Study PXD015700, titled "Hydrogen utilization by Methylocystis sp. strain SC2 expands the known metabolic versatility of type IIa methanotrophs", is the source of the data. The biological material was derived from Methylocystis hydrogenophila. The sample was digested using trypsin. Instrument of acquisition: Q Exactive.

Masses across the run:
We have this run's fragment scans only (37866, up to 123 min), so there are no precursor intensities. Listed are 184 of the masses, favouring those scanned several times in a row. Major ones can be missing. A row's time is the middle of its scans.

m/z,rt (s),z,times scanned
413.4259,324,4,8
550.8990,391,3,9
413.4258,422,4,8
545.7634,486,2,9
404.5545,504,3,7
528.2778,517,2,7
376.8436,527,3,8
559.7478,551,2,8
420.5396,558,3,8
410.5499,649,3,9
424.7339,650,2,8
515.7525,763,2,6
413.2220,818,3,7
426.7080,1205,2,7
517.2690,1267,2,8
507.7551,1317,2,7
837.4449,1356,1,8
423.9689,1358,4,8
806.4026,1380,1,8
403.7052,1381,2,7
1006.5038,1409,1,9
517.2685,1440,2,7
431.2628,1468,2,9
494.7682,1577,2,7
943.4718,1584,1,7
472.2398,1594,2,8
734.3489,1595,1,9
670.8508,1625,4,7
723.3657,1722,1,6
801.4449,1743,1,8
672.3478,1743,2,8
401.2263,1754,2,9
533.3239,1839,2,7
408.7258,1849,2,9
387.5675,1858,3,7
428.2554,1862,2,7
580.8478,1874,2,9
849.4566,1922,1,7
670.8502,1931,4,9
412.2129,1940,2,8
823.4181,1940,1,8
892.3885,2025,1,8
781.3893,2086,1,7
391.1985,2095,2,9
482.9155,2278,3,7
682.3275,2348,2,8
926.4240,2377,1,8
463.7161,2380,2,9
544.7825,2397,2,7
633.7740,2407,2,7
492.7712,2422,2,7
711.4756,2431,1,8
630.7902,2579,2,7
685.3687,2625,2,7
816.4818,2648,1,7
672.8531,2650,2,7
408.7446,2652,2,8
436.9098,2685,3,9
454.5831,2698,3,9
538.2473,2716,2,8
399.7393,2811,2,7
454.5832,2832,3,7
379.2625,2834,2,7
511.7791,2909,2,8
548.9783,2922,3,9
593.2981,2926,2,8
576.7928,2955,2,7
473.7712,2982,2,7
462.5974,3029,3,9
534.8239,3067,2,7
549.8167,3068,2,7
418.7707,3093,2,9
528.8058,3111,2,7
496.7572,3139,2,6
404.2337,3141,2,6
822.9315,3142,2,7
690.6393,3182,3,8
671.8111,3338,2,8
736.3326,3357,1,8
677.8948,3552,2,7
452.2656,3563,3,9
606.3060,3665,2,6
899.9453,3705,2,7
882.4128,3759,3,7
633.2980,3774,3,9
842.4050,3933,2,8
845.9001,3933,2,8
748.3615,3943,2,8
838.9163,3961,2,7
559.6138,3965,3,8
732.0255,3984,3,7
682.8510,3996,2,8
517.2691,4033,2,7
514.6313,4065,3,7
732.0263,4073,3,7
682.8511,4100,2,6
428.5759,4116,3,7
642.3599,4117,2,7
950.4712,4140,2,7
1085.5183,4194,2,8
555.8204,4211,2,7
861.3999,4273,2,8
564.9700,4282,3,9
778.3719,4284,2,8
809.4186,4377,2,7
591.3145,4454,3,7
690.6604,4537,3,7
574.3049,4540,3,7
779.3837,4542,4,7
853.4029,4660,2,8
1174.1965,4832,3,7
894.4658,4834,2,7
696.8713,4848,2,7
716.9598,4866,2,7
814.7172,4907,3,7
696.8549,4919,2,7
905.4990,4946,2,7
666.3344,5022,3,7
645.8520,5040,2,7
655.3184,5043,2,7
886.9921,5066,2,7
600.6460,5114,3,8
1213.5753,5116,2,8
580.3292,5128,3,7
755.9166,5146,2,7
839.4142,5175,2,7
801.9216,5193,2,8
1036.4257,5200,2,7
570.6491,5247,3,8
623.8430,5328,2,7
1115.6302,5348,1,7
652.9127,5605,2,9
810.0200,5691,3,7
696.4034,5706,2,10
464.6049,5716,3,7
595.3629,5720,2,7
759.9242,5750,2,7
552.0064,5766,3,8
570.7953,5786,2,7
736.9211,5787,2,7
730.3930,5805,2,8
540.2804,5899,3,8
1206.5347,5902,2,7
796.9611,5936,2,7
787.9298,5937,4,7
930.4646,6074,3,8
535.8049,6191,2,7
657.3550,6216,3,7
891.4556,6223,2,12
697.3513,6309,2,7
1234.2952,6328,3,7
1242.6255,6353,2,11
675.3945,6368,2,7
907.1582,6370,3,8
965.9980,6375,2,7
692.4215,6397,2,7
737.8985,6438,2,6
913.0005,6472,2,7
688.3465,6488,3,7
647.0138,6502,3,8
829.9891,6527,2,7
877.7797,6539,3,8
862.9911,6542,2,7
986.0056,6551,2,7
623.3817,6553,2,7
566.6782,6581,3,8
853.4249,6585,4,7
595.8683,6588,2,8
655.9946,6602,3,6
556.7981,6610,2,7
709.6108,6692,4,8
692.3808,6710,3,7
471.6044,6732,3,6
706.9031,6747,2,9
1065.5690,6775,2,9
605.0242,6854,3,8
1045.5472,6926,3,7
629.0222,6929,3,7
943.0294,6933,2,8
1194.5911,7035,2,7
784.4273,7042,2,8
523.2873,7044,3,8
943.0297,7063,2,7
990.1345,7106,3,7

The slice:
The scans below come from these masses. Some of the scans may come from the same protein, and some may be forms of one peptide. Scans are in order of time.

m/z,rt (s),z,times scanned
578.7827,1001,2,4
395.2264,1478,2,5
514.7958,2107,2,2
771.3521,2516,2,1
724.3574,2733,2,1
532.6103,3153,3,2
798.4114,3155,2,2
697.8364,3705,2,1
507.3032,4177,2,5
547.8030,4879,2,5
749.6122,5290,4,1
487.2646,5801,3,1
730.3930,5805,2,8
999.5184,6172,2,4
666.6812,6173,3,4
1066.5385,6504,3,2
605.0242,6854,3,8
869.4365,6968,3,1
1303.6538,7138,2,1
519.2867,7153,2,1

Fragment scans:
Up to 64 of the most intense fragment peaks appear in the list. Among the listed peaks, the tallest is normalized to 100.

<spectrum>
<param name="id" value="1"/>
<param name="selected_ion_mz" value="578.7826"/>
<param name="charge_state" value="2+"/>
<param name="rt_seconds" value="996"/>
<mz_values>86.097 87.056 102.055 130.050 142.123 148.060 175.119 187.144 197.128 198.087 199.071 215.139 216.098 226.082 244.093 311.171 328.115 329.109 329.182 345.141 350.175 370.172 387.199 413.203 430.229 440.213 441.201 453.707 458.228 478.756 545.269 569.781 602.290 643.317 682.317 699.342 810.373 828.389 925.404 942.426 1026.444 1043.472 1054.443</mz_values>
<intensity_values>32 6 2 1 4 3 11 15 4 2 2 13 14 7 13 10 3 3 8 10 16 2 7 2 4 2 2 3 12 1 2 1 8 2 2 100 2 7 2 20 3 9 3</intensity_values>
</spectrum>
Best candidate: ITNEPGSAPDR 99%
Peaks accounted for: 175.119 (y1 +R), 387.199 (y3 +PD), 545.269 (y5 +SA), 602.290 (y6 +G), 350.175 (y7^2+ +P), 828.389 (y8 +E), 942.426 (y9 +N), 1043.472 (y10 +T), 215.139 (b2 +IT), 329.182 (b3 +N), 458.228 (b4 +E), 370.172 (y3-17), 810.373 (y8-18), 925.404 (y9-17), 1026.444 (y10-17), 197.128 (b2-18), 311.171 (b3-18), 440.213 (b4-18), 441.201 (b4-17), 187.144 (a2), 430.229 (a4), 569.781 (precursor-18^2+), 198.087 (int(TN-18)), 216.098 (int(TN)), 226.082 (int(NE-18)), 244.093 (int(NE)), 345.141 (int(TNE)), 86.097 (L/I immonium), 87.056 (N immonium), 102.055 (E immonium)

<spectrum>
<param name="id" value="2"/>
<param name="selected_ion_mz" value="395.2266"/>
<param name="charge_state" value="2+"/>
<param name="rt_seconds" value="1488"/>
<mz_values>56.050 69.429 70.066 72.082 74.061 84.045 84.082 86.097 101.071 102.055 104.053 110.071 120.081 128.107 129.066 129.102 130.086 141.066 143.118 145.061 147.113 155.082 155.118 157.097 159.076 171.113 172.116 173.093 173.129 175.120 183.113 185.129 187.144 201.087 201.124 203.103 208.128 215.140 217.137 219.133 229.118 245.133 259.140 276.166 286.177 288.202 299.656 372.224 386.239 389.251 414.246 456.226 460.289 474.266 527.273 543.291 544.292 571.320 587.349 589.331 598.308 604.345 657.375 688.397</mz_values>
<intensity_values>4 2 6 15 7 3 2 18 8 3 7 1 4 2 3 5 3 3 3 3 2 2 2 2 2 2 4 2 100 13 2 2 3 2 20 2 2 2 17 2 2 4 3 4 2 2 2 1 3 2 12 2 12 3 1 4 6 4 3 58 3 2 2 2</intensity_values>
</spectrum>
Best candidate: TVEALTR 99%
Peaks accounted for: 175.120 (y1 +R), 276.166 (y2 +T), 389.251 (y3 +L), 460.289 (y4 +A), 589.331 (y5 +E), 688.397 (y6 +V), 201.124 (b2 +TV), 259.140 (y2-17), 372.224 (y3-17), 571.320 (y5-18), 183.113 (b2-18), 74.061 (a1), 173.129 (a2), 173.093 (int(EA-28)), 185.129 (int(AL)), 187.144 (int(LT-28)), 201.087 (int(EA)), 215.140 (int(LT)), 229.118 (int(VE)), 286.177 (int(ALT)), 72.082 (V immonium), 84.045 (E-18 immonium), 86.097 (L/I immonium), 102.055 (E immonium)

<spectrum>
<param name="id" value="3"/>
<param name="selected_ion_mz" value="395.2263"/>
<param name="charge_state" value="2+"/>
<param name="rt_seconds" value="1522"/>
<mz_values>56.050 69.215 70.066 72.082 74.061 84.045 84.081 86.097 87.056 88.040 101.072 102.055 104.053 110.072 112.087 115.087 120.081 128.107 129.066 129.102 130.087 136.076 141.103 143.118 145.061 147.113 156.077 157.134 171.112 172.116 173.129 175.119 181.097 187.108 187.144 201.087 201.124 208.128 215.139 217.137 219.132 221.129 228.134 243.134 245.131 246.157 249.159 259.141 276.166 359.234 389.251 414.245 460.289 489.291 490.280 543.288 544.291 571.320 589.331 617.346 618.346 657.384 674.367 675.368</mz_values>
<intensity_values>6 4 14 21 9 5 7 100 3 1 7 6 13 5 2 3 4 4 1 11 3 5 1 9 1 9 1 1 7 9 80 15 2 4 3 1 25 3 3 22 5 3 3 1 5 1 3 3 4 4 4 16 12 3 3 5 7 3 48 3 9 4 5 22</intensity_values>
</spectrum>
The same precursor as scan 2. The peaks in common include that scan's b2, y1, y2, y3, y4 and y5.
Best candidate: TVEALTR 99%
Peaks accounted for: 175.119 (y1 +R), 276.166 (y2 +T), 389.251 (y3 +L), 460.289 (y4 +A), 589.331 (y5 +E), 201.124 (b2 +TV), 259.141 (y2-17), 571.320 (y5-18), 74.061 (a1), 173.129 (a2), 187.144 (int(LT-28)), 201.087 (int(EA)), 215.139 (int(LT)), 72.082 (V immonium), 84.045 (E-18 immonium), 86.097 (L/I immonium), 102.055 (E immonium), 112.087 (R-17 immonium)

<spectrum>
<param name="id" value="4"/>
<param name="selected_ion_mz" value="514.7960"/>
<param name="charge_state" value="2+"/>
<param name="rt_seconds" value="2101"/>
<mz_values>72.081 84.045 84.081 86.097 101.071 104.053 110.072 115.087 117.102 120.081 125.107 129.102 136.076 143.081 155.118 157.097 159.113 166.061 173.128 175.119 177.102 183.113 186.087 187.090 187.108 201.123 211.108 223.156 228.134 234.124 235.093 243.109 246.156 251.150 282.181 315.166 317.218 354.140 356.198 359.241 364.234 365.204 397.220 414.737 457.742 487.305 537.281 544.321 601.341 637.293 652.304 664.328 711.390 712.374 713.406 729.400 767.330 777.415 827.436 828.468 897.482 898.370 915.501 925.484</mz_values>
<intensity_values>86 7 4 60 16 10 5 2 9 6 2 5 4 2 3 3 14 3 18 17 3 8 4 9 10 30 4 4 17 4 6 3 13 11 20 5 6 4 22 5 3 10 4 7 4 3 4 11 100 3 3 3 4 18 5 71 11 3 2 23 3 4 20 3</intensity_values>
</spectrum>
Best candidate: LSVQGGQIAR 99%
Peaks accounted for: 175.119 (y1 +R), 246.156 (y2 +A), 359.241 (y3 +I), 544.321 (y5 +GQ), 601.341 (y6 +G), 729.400 (y7 +Q), 365.204 (y7^2+), 828.468 (y8 +V), 414.737 (y8^2+), 915.501 (y9 +S), 201.123 (b2 +LS), 712.374 (y7-17), 897.482 (y9-18), 183.113 (b2-18), 282.181 (b3-18), 173.128 (a2), 159.113 (int(SV-28)), 186.087 (int(QG)), 187.108 (int(SV)), 228.134 (int(VQ)), 243.109 (int(QGG)), 315.166 (int(SVQ)), 72.081 (V immonium), 84.045 (Q-17 immonium), 86.097 (L/I immonium), 101.071 (Q immonium)

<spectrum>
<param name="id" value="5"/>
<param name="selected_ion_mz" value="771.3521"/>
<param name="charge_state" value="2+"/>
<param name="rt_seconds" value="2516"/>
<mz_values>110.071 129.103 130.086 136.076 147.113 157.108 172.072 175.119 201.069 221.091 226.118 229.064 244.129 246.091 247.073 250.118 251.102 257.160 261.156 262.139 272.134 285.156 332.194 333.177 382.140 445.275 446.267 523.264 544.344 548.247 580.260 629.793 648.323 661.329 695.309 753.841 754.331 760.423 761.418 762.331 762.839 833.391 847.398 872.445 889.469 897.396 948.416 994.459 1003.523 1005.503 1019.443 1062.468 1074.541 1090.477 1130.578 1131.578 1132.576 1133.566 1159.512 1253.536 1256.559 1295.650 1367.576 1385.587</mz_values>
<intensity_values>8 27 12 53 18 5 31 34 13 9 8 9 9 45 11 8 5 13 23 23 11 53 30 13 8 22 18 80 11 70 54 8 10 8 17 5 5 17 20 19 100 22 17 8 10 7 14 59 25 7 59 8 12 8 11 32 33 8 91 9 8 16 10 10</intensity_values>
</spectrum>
Best candidate: REFDIGEGDAYNR 60%; or REFDLGEGDAYNR 35%
Fragments explained for the first candidate: 175.119 (y1 +R), 523.264 (y4 +AYN), 695.309 (y6 +GD), 994.459 (y9 +IGE), 1256.559 (y11 +FD), 1385.587 (y12 +E), 548.247 (b4), 661.329 (b5 +I), 847.398 (b7 +GE), 1019.443 (b9 +GD), 1090.477 (b10 +A), 1253.536 (b11 +Y), 1367.576 (b12 +N), 157.108 (y1-18), 272.134 (y2-17), 762.839 (precursor-17^2+), 136.076 (Y immonium)

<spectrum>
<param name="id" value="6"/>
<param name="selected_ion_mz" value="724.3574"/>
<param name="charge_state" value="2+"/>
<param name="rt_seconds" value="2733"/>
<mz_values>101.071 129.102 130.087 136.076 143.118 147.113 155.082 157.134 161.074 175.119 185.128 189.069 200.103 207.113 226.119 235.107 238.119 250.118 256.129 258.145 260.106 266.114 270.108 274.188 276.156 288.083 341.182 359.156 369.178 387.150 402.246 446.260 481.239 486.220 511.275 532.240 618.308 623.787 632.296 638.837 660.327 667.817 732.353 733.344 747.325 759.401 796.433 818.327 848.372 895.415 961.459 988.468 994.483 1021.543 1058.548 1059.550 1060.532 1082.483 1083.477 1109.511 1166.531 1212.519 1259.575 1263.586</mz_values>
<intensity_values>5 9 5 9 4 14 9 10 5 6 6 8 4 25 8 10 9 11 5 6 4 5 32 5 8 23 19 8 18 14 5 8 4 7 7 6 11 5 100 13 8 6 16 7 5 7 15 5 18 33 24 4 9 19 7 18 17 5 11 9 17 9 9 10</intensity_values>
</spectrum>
Best candidate: LAPGDVYNGDAVEK 99%
Peaks accounted for: 147.113 (y1 +K), 276.156 (y2 +E), 446.260 (y4 +AV), 618.308 (y6 +GD), 732.353 (y7 +N), 895.415 (y8 +Y), 994.483 (y9 +V), 1109.511 (y10 +D), 1166.531 (y11 +G), 1263.586 (y12 +P), 632.296 (y12^2+), 667.817 (y13^2+ +A), 185.128 (b2 +LA), 129.102 (y1-18), 130.087 (y1-17), 258.145 (y2-18), 623.787 (y12-17^2+), 157.134 (a2), 226.119 (int(APG)), 270.108 (int(PGD)), 369.178 (int(PGDV)), 532.240 (int(PGDVY)), 136.076 (Y immonium)

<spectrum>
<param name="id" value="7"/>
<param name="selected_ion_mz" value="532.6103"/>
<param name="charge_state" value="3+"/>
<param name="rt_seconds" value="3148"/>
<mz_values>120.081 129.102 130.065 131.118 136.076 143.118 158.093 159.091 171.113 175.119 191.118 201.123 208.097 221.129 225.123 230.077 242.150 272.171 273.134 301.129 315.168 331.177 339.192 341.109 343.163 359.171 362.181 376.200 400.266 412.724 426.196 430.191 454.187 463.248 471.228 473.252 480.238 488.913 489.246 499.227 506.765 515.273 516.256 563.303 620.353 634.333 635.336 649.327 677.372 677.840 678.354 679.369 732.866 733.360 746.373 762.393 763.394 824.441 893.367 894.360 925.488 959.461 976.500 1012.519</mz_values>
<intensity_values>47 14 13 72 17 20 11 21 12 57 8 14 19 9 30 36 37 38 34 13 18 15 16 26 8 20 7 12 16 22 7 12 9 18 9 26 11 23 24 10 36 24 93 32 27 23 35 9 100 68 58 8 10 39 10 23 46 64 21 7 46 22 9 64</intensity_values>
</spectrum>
Best candidate: LQGGDLSTFGGYKPR 99%
Peaks accounted for: 175.119 (y1 +R), 272.171 (y2 +P), 400.266 (y3 +K), 620.353 (y5 +GY), 677.372 (y6 +G), 339.192 (y6^2+), 824.441 (y7 +F), 412.724 (y7^2+), 925.488 (y8 +T), 463.248 (y8^2+), 1012.519 (y9 +S), 506.765 (y9^2+), 563.303 (y10^2+ +L), 649.327 (y12^2+ +GD), 677.840 (y13^2+ +G), 242.150 (b2 +LQ), 158.093 (y1-17), 732.866 (y14-18^2+), 733.360 (y14-17^2+), 225.123 (b2-17), 201.123 (int(LS)), 230.077 (int(GGD)), 343.163 (int(GGDL)), 120.081 (F immonium), 136.076 (Y immonium)

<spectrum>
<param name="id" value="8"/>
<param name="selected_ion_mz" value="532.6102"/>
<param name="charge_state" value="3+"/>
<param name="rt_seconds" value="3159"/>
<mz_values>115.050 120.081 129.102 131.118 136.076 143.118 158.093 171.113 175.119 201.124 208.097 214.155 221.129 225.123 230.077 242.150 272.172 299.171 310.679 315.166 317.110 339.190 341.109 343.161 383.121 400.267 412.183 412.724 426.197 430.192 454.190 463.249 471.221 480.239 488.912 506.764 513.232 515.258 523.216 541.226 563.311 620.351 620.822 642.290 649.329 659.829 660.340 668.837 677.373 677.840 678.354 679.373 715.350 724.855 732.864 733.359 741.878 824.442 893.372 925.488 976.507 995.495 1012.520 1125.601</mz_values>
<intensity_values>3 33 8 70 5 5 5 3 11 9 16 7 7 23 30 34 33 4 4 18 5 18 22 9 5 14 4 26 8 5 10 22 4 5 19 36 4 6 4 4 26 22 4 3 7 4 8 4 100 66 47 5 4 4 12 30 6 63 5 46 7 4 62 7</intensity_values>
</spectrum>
Same precursor as scan 7 and at about the same time. Shared peaks include that scan's y7^2+, y8, y8^2+, y9, y9^2+, y10^2+, y12^2+ and y13^2+.
Best candidate: LQGGDLSTFGGYKPR 99%
Peaks accounted for: 175.119 (y1 +R), 272.172 (y2 +P), 400.267 (y3 +K), 620.351 (y5 +GY), 310.679 (y5^2+), 677.373 (y6 +G), 339.190 (y6^2+), 824.442 (y7 +F), 412.724 (y7^2+), 925.488 (y8 +T), 463.249 (y8^2+), 1012.520 (y9 +S), 506.764 (y9^2+), 1125.601 (y10 +L), 563.311 (y10^2+), 620.822 (y11^2+ +D), 649.329 (y12^2+ +G), 677.840 (y13^2+ +G), 242.150 (b2 +LQ), 299.171 (b3 +G), 471.221 (b5 +GD), 158.093 (y1-17), 660.340 (y6-17), 995.495 (y9-17), 668.837 (y13-18^2+), 732.864 (y14-18^2+), 733.359 (y14-17^2+), 225.123 (b2-17), 454.190 (b5-17), 214.155 (a2), 115.050 (int(GG)), 201.124 (int(LS)), 230.077 (int(GGD)), 343.161 (int(GGDL)), 120.081 (F immonium), 136.076 (Y immonium)

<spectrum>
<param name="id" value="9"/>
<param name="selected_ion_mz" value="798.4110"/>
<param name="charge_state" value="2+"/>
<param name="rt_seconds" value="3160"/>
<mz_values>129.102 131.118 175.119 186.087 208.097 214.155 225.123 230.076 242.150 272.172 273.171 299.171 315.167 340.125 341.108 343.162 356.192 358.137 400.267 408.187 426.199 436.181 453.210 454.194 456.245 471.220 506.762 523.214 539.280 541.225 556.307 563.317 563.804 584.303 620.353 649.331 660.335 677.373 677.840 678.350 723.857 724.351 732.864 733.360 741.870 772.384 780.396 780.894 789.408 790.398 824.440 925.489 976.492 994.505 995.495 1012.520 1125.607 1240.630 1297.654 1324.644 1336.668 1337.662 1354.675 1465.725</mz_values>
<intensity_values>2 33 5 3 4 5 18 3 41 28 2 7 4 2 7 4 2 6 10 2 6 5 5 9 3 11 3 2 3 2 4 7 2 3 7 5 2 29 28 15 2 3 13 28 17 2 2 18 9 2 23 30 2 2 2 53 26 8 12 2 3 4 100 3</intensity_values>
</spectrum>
Same neutral mass as scan 8, at another charge and at about the same time. The peaks in common include scan 8's y6, y7, y8, y9, y9^2+, y10, y12^2+ and y13^2+.
Best candidate: LQGGDLSTFGGYKPR 99%
Peaks accounted for: 175.119 (y1 +R), 272.172 (y2 +P), 400.267 (y3 +K), 620.353 (y5 +GY), 677.373 (y6 +G), 824.440 (y7 +F), 925.489 (y8 +T), 1012.520 (y9 +S), 506.762 (y9^2+), 1125.607 (y10 +L), 1240.630 (y11 +D), 1297.654 (y12 +G), 649.331 (y12^2+), 1354.675 (y13 +G), 677.840 (y13^2+), 741.870 (y14^2+ +Q), 242.150 (b2 +LQ), 299.171 (b3 +G), 356.192 (b4 +G), 471.220 (b5 +D), 584.303 (b6 +L), 772.384 (b8 +ST), 1324.644 (b13), 994.505 (y9-18), 995.495 (y9-17), 1336.668 (y13-18), 732.864 (y14-18^2+), 733.360 (y14-17^2+), 225.123 (b2-17), 453.210 (b5-18), 454.194 (b5-17), 214.155 (a2), 556.307 (a6), 789.408 (precursor-18^2+), 186.087 (int(QG)), 230.076 (int(GGD)), 343.162 (int(GGDL)), 358.137 (int(QGGD)), 1337.662 (y13-18 isotope)

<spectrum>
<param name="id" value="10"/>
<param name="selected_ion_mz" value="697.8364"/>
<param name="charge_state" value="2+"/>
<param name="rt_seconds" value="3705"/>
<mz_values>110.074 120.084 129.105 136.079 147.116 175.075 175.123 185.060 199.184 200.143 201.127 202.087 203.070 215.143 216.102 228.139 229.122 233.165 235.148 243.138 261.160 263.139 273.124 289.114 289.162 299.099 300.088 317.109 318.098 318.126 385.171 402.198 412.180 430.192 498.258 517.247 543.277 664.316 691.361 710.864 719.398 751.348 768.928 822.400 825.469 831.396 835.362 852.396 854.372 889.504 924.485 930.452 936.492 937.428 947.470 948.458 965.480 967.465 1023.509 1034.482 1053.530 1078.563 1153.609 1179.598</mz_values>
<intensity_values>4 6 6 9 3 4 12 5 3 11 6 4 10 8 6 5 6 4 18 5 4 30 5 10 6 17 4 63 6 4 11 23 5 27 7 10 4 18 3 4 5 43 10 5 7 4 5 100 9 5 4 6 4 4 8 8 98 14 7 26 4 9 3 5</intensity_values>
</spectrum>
Best candidate: DSNILTSFNNNR 99%
Peaks accounted for: 289.162 (y2 +NR), 517.247 (y4 +NN), 664.316 (y5 +F), 751.348 (y6 +S), 852.396 (y7 +T), 965.480 (y8 +L), 1078.563 (y9 +I), 317.109 (b3 +DSN), 430.192 (b4 +I), 543.277 (b5 +L), 835.362 (y7-17), 947.470 (y8-18), 948.458 (y8-17), 299.099 (b3-18), 412.180 (b4-18), 289.114 (a3), 402.198 (a4)

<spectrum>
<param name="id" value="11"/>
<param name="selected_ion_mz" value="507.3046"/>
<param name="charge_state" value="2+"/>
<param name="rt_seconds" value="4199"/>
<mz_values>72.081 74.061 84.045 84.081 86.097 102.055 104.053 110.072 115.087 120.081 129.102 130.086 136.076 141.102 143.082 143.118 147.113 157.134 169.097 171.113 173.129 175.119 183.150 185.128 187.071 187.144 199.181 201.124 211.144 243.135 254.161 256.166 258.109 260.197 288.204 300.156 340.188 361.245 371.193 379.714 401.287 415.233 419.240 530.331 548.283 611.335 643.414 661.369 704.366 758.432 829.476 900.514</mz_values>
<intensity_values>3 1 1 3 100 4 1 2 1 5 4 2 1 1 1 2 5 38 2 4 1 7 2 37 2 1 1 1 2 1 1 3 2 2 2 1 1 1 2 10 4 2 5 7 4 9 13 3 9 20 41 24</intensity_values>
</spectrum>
Best candidate: IAADLELIR 99%
Peaks accounted for: 175.119 (y1 +R), 288.204 (y2 +I), 401.287 (y3 +L), 530.331 (y4 +E), 643.414 (y5 +L), 829.476 (y7 +AD), 900.514 (y8 +A), 185.128 (b2 +IA), 256.166 (b3 +A), 371.193 (b4 +D), 157.134 (a2), 115.087 (int(AA-28)), 143.082 (int(AA)), 187.071 (int(AD)), 243.135 (int(LE)), 258.109 (int(AAD)), 300.156 (int(ADL)), 84.045 (E-18 immonium), 86.097 (L/I immonium), 102.055 (E immonium)

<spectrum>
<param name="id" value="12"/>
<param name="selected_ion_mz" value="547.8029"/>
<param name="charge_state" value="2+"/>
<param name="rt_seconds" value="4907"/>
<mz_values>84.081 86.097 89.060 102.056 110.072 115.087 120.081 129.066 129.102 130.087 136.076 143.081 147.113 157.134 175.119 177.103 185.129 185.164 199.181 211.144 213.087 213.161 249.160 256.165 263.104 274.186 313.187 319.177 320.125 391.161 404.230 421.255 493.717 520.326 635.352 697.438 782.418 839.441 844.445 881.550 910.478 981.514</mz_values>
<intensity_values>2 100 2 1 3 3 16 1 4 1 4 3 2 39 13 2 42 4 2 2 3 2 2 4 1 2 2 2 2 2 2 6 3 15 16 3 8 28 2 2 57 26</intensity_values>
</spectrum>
Best candidate: IAAGFDVFVR 99%
Peaks accounted for: 175.119 (y1 +R), 274.186 (y2 +V), 421.255 (y3 +F), 520.326 (y4 +V), 635.352 (y5 +D), 782.418 (y6 +F), 839.441 (y7 +G), 910.478 (y8 +A), 981.514 (y9 +A), 185.129 (b2 +IA), 256.165 (b3 +A), 313.187 (b4 +G), 404.230 (y3-17), 157.134 (a2), 115.087 (int(AA-28)), 129.066 (int(AG)), 143.081 (int(AA)), 263.104 (int(FD)), 320.125 (int(GFD)), 391.161 (int(AGFD)), 86.097 (L/I immonium), 120.081 (F immonium)

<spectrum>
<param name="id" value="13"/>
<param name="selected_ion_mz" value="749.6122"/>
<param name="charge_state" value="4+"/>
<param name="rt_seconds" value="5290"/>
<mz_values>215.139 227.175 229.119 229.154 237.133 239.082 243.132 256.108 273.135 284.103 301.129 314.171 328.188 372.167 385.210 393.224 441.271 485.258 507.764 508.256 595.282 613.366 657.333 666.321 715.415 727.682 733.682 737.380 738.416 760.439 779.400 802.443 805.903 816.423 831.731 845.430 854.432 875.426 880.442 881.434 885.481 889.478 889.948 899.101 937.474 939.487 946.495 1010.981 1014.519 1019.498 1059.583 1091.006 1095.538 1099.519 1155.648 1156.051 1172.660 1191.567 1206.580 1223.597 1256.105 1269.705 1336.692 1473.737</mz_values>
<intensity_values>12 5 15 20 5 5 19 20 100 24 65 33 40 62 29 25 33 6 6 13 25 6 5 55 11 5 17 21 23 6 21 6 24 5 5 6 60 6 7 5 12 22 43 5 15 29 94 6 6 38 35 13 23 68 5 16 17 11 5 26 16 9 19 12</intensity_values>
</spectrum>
Best candidate: NWAIEAIC[Carbamidomethyl]C[Carbamidomethyl]VAPHHIQGTGTIASDFAR 99%
Peaks accounted for: 393.224 (y3 +FAR), 508.256 (y4 +D), 595.282 (y5 +S), 666.321 (y6 +A), 779.400 (y7 +I), 880.442 (y8 +T), 937.474 (y9 +G), 1095.538 (y11 +GT), 1223.597 (y12 +Q), 1336.692 (y13 +I), 1473.737 (y14 +H), 737.380 (y14^2+), 805.903 (y15^2+ +H), 854.432 (y16^2+ +P), 889.948 (y17^2+ +A), 939.487 (y18^2+ +V), 1019.498 (y19^2+ +C[Carbamidomethyl]), 1099.519 (y20^2+ +C[Carbamidomethyl]), 1156.051 (y21^2+ +I), 1191.567 (y22^2+ +A), 1256.105 (y23^2+ +E), 875.426 (y24^3+ +I), 899.101 (y25^3+ +A), 301.129 (b2 +NW), 372.167 (b3 +A), 485.258 (b4 +I), 1206.580 (y12-17), 845.430 (y16-18^2+), 881.434 (y17-17^2+), 1010.981 (y19-17^2+), 1091.006 (y20-17^2+), 284.103 (b2-17), 273.135 (a2), 215.139 (int(TI)), 243.132 (int(IE)), 314.171 (int(AIE)), 385.210 (int(AIEA))

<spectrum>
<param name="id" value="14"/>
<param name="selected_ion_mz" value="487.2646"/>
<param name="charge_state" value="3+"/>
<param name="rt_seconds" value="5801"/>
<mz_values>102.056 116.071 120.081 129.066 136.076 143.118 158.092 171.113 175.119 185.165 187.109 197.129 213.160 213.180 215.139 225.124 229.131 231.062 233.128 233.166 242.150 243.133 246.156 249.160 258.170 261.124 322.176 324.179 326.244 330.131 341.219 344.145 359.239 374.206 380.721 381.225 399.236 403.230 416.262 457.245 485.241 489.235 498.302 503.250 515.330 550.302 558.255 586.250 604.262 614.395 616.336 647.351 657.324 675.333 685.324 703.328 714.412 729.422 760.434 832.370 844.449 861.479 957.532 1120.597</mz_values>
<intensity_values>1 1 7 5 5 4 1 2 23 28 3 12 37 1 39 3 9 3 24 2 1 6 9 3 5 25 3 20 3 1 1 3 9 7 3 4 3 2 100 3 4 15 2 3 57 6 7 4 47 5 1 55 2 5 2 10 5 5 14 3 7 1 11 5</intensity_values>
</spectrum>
Best candidate: EIPYIDDVVGIAR 99%
Peaks accounted for: 175.119 (y1 +R), 246.156 (y2 +A), 359.239 (y3 +I), 416.262 (y4 +G), 515.330 (y5 +V), 258.170 (y5^2+), 614.395 (y6 +V), 729.422 (y7 +D), 844.449 (y8 +D), 957.532 (y9 +I), 1120.597 (y10 +Y), 374.206 (y10^3+), 243.133 (b2 +EI), 503.250 (b4 +PY), 616.336 (b5 +I), 158.092 (y1-17), 229.131 (y2-17), 399.236 (y4-17), 498.302 (y5-17), 225.124 (b2-18), 322.176 (b3-18), 485.241 (b4-18), 102.056 (a1), 215.139 (a2), 143.118 (int(GI-28)), 171.113 (int(GI)), 231.062 (int(DD)), 233.128 (int(PY-28)), 242.150 (int(GIA)), 261.124 (int(PY)), 330.131 (int(DDV)), 341.219 (int(VGIA)), 344.145 (int(IDD)), 489.235 (int(PYID)), 604.262 (int(PYIDD)), 703.328 (int(PYIDDV)), 136.076 (Y immonium)

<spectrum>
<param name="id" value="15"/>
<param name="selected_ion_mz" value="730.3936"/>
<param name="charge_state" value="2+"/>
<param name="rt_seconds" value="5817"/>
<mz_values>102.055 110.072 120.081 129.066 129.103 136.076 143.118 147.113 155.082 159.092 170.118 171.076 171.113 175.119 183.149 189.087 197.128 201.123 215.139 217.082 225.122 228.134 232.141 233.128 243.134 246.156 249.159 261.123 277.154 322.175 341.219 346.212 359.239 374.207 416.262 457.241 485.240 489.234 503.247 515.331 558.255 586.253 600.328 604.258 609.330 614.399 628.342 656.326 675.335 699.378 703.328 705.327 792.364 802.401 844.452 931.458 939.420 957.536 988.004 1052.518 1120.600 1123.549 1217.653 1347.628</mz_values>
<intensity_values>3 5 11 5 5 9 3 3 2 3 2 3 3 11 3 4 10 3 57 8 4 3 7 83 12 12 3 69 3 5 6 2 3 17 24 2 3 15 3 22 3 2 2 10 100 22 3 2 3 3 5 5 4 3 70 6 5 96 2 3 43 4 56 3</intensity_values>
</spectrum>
Same neutral mass as scan 14, at another charge and at about the same time. The peaks in common include scan 14's y2, y3, y4, y5, y6, y8, y9 and y10.
Best candidate: EIPYIDDVVGIAR 99%
Peaks accounted for: 175.119 (y1 +R), 246.156 (y2 +A), 359.239 (y3 +I), 416.262 (y4 +G), 515.331 (y5 +V), 614.399 (y6 +V), 844.452 (y8 +DD), 957.536 (y9 +I), 1120.600 (y10 +Y), 1217.653 (y11 +P), 609.330 (y11^2+), 243.134 (b2 +EI), 503.247 (b4 +PY), 600.328 (y11-18^2+), 225.122 (b2-18), 322.175 (b3-18), 485.240 (b4-18), 102.055 (a1), 215.139 (a2), 143.118 (int(GI-28)), 171.113 (int(GI)), 233.128 (int(PY-28)), 249.159 (int(YI-28)), 261.123 (int(PY)), 277.154 (int(YI)), 341.219 (int(VGIA)), 374.207 (int(IPY)), 489.234 (int(PYID)), 604.258 (int(PYIDD)), 703.328 (int(PYIDDV)), 136.076 (Y immonium)

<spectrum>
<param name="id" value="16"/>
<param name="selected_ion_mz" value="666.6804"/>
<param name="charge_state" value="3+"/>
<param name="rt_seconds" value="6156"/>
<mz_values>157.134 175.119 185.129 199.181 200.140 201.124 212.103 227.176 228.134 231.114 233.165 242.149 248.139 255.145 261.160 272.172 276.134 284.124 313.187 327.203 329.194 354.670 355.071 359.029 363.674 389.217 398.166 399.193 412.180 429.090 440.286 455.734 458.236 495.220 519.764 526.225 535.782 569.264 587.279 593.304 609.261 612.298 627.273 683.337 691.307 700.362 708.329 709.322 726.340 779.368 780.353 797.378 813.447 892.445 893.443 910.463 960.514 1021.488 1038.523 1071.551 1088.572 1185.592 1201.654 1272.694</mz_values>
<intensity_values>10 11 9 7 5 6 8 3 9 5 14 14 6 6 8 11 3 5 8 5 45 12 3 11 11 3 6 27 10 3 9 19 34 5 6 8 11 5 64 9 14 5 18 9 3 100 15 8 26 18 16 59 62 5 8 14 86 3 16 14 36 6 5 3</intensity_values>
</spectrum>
Best candidate: NPADQTVAIQFLLEEGPR 95%
Peaks accounted for: 175.119 (y1 +R), 272.172 (y2 +P), 329.194 (y3 +G), 458.236 (y4 +E), 587.279 (y5 +E), 700.362 (y6 +L), 813.447 (y7 +L), 960.514 (y8 +F), 1088.572 (y9 +Q), 1201.654 (y10 +I), 1272.694 (y11 +A), 212.103 (b2 +NP), 398.166 (b4 +AD), 526.225 (b5 +Q), 627.273 (b6 +T), 726.340 (b7 +V), 797.378 (b8 +A), 910.463 (b9 +I), 1038.523 (b10 +Q), 1185.592 (b11 +F), 569.264 (y5-18), 683.337 (y6-17), 1071.551 (y9-17), 535.782 (y9-18^2+), 609.261 (b6-18), 708.329 (b7-18), 709.322 (b7-17), 779.368 (b8-18), 780.353 (b8-17), 892.445 (b9-18), 893.443 (b9-17), 1021.488 (b10-17), 255.145 (a3), 157.134 (int(AI-28)), 185.129 (int(AI)), 199.181 (int(LL-28)), 201.124 (int(TV)), 227.176 (int(LL)), 233.165 (int(FL-28)), 242.149 (int(IQ)), 248.139 (int(QF-28)), 261.160 (int(FL)), 276.134 (int(QF)), 284.124 (int(PAD)), 313.187 (int(AIQ)), 389.217 (int(IQF)), 412.180 (int(PADQ)), 612.298 (int(PADQTV))

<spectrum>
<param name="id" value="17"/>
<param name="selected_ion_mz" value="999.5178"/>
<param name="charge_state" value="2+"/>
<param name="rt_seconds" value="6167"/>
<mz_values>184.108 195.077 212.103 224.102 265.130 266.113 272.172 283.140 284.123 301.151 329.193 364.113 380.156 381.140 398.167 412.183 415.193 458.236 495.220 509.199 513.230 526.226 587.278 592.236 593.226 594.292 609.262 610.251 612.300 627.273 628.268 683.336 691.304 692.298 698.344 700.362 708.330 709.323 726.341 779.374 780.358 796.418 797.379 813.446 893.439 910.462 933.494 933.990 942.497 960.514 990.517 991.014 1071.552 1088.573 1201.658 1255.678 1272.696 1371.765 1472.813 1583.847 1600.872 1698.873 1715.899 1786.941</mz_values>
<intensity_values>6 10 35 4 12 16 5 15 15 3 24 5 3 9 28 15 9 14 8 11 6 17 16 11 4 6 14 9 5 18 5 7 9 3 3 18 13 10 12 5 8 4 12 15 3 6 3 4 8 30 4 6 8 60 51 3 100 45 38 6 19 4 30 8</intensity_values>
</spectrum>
Same neutral mass as scan 16, in a different charge state and at about the same time. Shared peaks include that scan's y4, y5, y6, y7, y8, y9, y10 and y11.
Best candidate: NPADQTVAIQFLLEEGPR 99%
Peaks accounted for: 272.172 (y2 +PR), 329.193 (y3 +G), 458.236 (y4 +E), 587.278 (y5 +E), 700.362 (y6 +L), 813.446 (y7 +L), 960.514 (y8 +F), 1088.573 (y9 +Q), 1201.658 (y10 +I), 1272.696 (y11 +A), 1371.765 (y12 +V), 1472.813 (y13 +T), 1600.872 (y14 +Q), 1715.899 (y15 +D), 1786.941 (y16 +A), 942.497 (y17^2+ +P), 212.103 (b2 +NP), 283.140 (b3 +A), 398.167 (b4 +D), 526.226 (b5 +Q), 627.273 (b6 +T), 726.341 (b7 +V), 797.379 (b8 +A), 910.462 (b9 +I), 683.336 (y6-17), 796.418 (y7-17), 1071.552 (y9-17), 1255.678 (y11-17), 1583.847 (y14-17), 1698.873 (y15-17), 933.494 (y17-18^2+), 933.990 (y17-17^2+), 195.077 (b2-17), 265.130 (b3-18), 266.113 (b3-17), 380.156 (b4-18), 381.140 (b4-17), 509.199 (b5-17), 609.262 (b6-18), 610.251 (b6-17), 708.330 (b7-18), 779.374 (b8-18), 780.358 (b8-17), 893.439 (b9-17), 184.108 (a2), 698.344 (a7), 990.517 (precursor-18^2+), 991.014 (precursor-17^2+), 284.123 (int(PAD)), 412.183 (int(PADQ)), 513.230 (int(PADQT)), 612.300 (int(PADQTV))

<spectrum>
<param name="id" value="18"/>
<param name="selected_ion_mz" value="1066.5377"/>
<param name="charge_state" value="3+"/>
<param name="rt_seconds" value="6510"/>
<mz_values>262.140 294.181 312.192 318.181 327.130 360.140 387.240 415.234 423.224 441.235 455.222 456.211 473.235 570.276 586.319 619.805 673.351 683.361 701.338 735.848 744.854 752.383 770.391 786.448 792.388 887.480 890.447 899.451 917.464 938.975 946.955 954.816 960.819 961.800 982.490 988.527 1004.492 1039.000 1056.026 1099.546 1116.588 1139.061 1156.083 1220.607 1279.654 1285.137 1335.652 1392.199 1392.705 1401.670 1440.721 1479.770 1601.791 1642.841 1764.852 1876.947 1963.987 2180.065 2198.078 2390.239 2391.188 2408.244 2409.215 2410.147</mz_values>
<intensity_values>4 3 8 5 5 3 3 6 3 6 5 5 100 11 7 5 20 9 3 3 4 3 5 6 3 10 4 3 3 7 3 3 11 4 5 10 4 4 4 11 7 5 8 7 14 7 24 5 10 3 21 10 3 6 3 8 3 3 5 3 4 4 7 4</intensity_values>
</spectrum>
Best candidate: FGIPITEELSFSPHYSIYQTTISIPNDK 99%
Peaks accounted for: 262.140 (y2 +DK), 473.235 (y4 +PN), 586.319 (y5 +I), 673.351 (y6 +S), 887.480 (y8 +TI), 988.527 (y9 +T), 1116.588 (y10 +Q), 1279.654 (y11 +Y), 1479.770 (y13 +SI), 1642.841 (y14 +Y), 890.447 (y15^2+ +H), 1876.947 (y16 +P), 938.975 (y16^2+), 1963.987 (y17 +S), 982.490 (y17^2+), 1056.026 (y18^2+ +F), 2198.078 (y19 +S), 1099.546 (y19^2+), 1220.607 (y21^2+ +EL), 1285.137 (y22^2+ +E), 1335.652 (y23^2+ +T), 1392.199 (y24^2+ +I), 1440.721 (y25^2+ +P), 960.819 (y25^3+), 318.181 (b3 +FGI), 415.234 (b4 +P), 455.222 (y4-18), 456.211 (y4-17), 2180.065 (y19-18), 387.240 (a4), 294.181 (int(PIT-18)), 312.192 (int(PIT)), 327.130 (int(PND)), 360.140 (int(TEE)), 441.235 (int(PITE)), 570.276 (int(PITEE)), 683.361 (int(PITEEL)), 1392.705 (y24^2+ isotope)

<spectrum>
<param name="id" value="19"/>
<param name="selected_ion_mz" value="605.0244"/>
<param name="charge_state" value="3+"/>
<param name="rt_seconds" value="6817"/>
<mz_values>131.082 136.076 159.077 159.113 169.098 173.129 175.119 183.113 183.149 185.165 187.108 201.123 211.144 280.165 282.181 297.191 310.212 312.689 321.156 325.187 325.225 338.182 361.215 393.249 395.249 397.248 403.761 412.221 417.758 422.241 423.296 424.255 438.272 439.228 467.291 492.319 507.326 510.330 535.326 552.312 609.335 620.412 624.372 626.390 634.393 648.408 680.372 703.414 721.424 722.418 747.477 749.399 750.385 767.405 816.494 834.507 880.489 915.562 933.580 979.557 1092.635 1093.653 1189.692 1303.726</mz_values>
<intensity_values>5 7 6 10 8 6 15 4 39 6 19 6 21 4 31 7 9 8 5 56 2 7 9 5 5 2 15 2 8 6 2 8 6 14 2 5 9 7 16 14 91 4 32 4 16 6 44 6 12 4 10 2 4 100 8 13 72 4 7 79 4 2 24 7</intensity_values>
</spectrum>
Best candidate: unassigned

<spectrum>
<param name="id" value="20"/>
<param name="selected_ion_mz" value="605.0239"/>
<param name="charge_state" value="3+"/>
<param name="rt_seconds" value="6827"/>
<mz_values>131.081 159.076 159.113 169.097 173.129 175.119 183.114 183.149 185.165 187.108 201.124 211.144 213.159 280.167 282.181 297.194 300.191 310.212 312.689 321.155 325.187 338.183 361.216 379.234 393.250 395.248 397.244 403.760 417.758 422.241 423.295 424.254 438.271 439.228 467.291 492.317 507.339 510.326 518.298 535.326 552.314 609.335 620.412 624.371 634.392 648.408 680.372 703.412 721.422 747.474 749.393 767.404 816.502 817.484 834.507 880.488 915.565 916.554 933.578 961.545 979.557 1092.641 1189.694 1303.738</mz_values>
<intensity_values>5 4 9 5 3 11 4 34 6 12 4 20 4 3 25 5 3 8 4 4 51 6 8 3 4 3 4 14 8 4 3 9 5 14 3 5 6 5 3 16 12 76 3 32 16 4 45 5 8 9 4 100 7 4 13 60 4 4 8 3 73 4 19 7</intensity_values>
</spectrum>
Best candidate: unidentified

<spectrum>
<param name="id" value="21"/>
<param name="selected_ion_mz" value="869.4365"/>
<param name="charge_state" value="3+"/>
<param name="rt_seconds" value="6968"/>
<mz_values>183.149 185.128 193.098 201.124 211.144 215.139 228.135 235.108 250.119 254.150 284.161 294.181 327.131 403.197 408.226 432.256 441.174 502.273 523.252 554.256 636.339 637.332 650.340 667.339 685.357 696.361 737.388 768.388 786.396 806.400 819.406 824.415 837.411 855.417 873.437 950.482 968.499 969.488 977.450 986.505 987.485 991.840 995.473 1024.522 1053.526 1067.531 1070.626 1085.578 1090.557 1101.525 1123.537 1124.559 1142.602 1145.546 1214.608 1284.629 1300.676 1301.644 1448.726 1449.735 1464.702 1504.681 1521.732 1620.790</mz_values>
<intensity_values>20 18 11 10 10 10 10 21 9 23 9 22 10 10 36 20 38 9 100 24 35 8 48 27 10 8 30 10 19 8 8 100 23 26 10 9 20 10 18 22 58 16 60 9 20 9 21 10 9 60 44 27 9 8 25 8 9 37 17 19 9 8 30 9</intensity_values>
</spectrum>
Best candidate: ESQGGLLTSLVGYSLNYSTIDNFK 99%
Peaks accounted for: 294.181 (y2 +FK), 408.226 (y3 +N), 523.252 (y4 +D), 636.339 (y5 +I), 737.388 (y6 +T), 824.415 (y7 +S), 987.485 (y8 +Y), 1101.525 (y9 +N), 1214.608 (y10 +L), 1301.644 (y11 +S), 1464.702 (y12 +Y), 1521.732 (y13 +G), 1620.790 (y14 +V), 685.357 (b7), 786.396 (b8 +T), 873.437 (b9 +S), 986.505 (b10 +L), 1085.578 (b11 +V), 1142.602 (b12 +G), 806.400 (y7-18), 1284.629 (y11-17), 1504.681 (y13-17), 327.131 (b3-18), 441.174 (b5-18), 554.256 (b6-18), 667.339 (b7-18), 768.388 (b8-18), 855.417 (b9-18), 968.499 (b10-18), 969.488 (b10-17), 201.124 (int(SL)), 215.139 (int(LT)), 228.135 (int(LN))

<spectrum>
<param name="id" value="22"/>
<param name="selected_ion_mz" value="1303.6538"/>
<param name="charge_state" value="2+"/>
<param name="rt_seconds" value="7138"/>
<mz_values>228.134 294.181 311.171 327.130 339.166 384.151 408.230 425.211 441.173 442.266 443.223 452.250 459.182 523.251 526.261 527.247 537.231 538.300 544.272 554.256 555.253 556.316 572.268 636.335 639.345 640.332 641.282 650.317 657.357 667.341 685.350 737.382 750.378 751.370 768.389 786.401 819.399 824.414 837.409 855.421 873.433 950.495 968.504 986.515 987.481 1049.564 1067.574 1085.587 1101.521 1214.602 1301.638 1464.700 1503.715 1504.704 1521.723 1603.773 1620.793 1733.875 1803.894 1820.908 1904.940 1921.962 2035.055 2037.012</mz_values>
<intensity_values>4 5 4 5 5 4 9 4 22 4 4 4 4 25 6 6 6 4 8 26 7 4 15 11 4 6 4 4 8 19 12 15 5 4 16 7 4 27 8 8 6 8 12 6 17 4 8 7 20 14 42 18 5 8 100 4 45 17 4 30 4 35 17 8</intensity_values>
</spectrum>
Same neutral mass as scan 21, in a different charge state, but 3 min later. Recurring here: scan 21's y7, y8, y9, y10, y11, y12, y13 and y14.
Best candidate: ESQGGLLTSLVGYSLNYSTIDNFK 99%
Peaks accounted for: 294.181 (y2 +FK), 523.251 (y4 +DN), 636.335 (y5 +I), 737.382 (y6 +T), 824.414 (y7 +S), 987.481 (y8 +Y), 1101.521 (y9 +N), 1214.602 (y10 +L), 1301.638 (y11 +S), 1464.700 (y12 +Y), 1521.723 (y13 +G), 1620.793 (y14 +V), 1733.875 (y15 +L), 1820.908 (y16 +S), 1921.962 (y17 +T), 2035.055 (y18 +L), 459.182 (b5), 572.268 (b6 +L), 685.350 (b7 +L), 786.401 (b8 +T), 873.433 (b9 +S), 986.515 (b10 +L), 1085.587 (b11 +V), 1503.715 (y13-18), 1504.704 (y13-17), 1603.773 (y14-17), 1803.894 (y16-17), 1904.940 (y17-17), 327.130 (b3-18), 384.151 (b4-18), 441.173 (b5-18), 554.256 (b6-18), 667.341 (b7-18), 768.389 (b8-18), 855.421 (b9-18), 968.504 (b10-18), 1067.574 (b11-18), 544.272 (a6), 657.357 (a7), 228.134 (int(LN))

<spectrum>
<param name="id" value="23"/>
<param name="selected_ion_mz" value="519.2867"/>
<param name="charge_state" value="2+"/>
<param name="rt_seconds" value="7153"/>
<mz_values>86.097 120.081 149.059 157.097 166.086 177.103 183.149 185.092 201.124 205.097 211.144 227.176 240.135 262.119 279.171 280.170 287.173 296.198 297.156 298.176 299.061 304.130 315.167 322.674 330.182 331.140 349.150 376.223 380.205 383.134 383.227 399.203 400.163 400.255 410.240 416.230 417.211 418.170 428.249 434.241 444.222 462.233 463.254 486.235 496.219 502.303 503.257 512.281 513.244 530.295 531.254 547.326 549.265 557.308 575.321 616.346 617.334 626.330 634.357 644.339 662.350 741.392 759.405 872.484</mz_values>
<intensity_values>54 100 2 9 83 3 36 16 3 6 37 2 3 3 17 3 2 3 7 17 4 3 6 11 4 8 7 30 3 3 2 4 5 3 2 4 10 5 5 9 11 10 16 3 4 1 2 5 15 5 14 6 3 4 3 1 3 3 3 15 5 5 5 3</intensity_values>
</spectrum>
Best candidate: FGGSLLSPLF 99%
Peaks accounted for: 166.086 (y1 +F), 279.171 (y2 +L), 376.223 (y3 +P), 463.254 (y4 +S), 205.097 (b2 +FG), 262.119 (b3 +G), 349.150 (b4 +S), 462.233 (b5 +L), 575.321 (b6 +L), 662.350 (b7 +S), 759.405 (b8 +P), 872.484 (b9 +L), 331.140 (b4-18), 444.222 (b5-18), 557.308 (b6-18), 644.339 (b7-18), 741.392 (b8-18), 177.103 (a2), 434.241 (a5), 547.326 (a6), 634.357 (a7), 157.097 (int(SP-28)), 183.149 (int(PL-28)), 185.092 (int(SP)), 201.124 (int(SL)), 211.144 (int(PL)), 227.176 (int(LL)), 298.176 (int(LSP)), 315.167 (int(GGSL)), 86.097 (L/I immonium), 120.081 (F immonium)

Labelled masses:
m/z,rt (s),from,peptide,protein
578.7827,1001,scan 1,ITNEPGSAPDR,bamA
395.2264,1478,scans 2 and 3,TVEALTR,bamA
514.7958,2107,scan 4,LSVQGGQIAR,bamA
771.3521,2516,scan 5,REFDIGEGDAYNR (I or L uncertain),bamA
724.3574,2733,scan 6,LAPGDVYNGDAVEK,bamA
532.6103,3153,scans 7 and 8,LQGGDLSTFGGYKPR,bamA
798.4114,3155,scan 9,LQGGDLSTFGGYKPR,bamA
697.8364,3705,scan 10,DSNILTSFNNNR,bamA
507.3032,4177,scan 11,IAADLELIR,bamA
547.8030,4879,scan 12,IAAGFDVFVR,bamA
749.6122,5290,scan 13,NWAIEAIC[Carbamidomethyl]C[Carbamidomethyl]VAPHHIQGTGTIASDFAR,Outer membrane beta-barrel protein (A0ABX6EHJ4)
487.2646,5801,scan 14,EIPYIDDVVGIAR,bamA
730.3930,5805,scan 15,EIPYIDDVVGIAR,bamA
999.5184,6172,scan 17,NPADQTVAIQFLLEEGPR,bamA
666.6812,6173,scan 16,NPADQTVAIQFLLEEGPR,bamA
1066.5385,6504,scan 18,FGIPITEELSFSPHYSIYQTTISIPNDK,bamA
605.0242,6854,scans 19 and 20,unassigned,-
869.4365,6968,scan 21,ESQGGLLTSLVGYSLNYSTIDNFK,bamA
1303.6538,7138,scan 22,ESQGGLLTSLVGYSLNYSTIDNFK,bamA
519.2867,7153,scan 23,FGGSLLSPLF,Outer membrane beta-barrel protein (A0ABX6EHJ4)

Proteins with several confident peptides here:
- Scans 1, 2, 3, 4, 5, 6, 7, 8, 9, 10, 11, 12, 14, 15, 16, 17, 18, 21 and 22: 13 peptides of Outer membrane protein assembly factor BamA (bamA, A0A3G8M9K9, Methylocystis rosea). These scans cover residues 155-163, 227-247, 266-283, 304-316, 337-347, 394-403, 419-428, 449-476, 519-542, 577-604 and 628-639 of its 769 residues.
- Scans 13 and 23: 2 peptides of Outer membrane beta-barrel protein (F7D13_09410, A0ABX6EHJ4, Methylocystis rosea). These scans cover residues 385-411 and 555-564 of its 564 residues.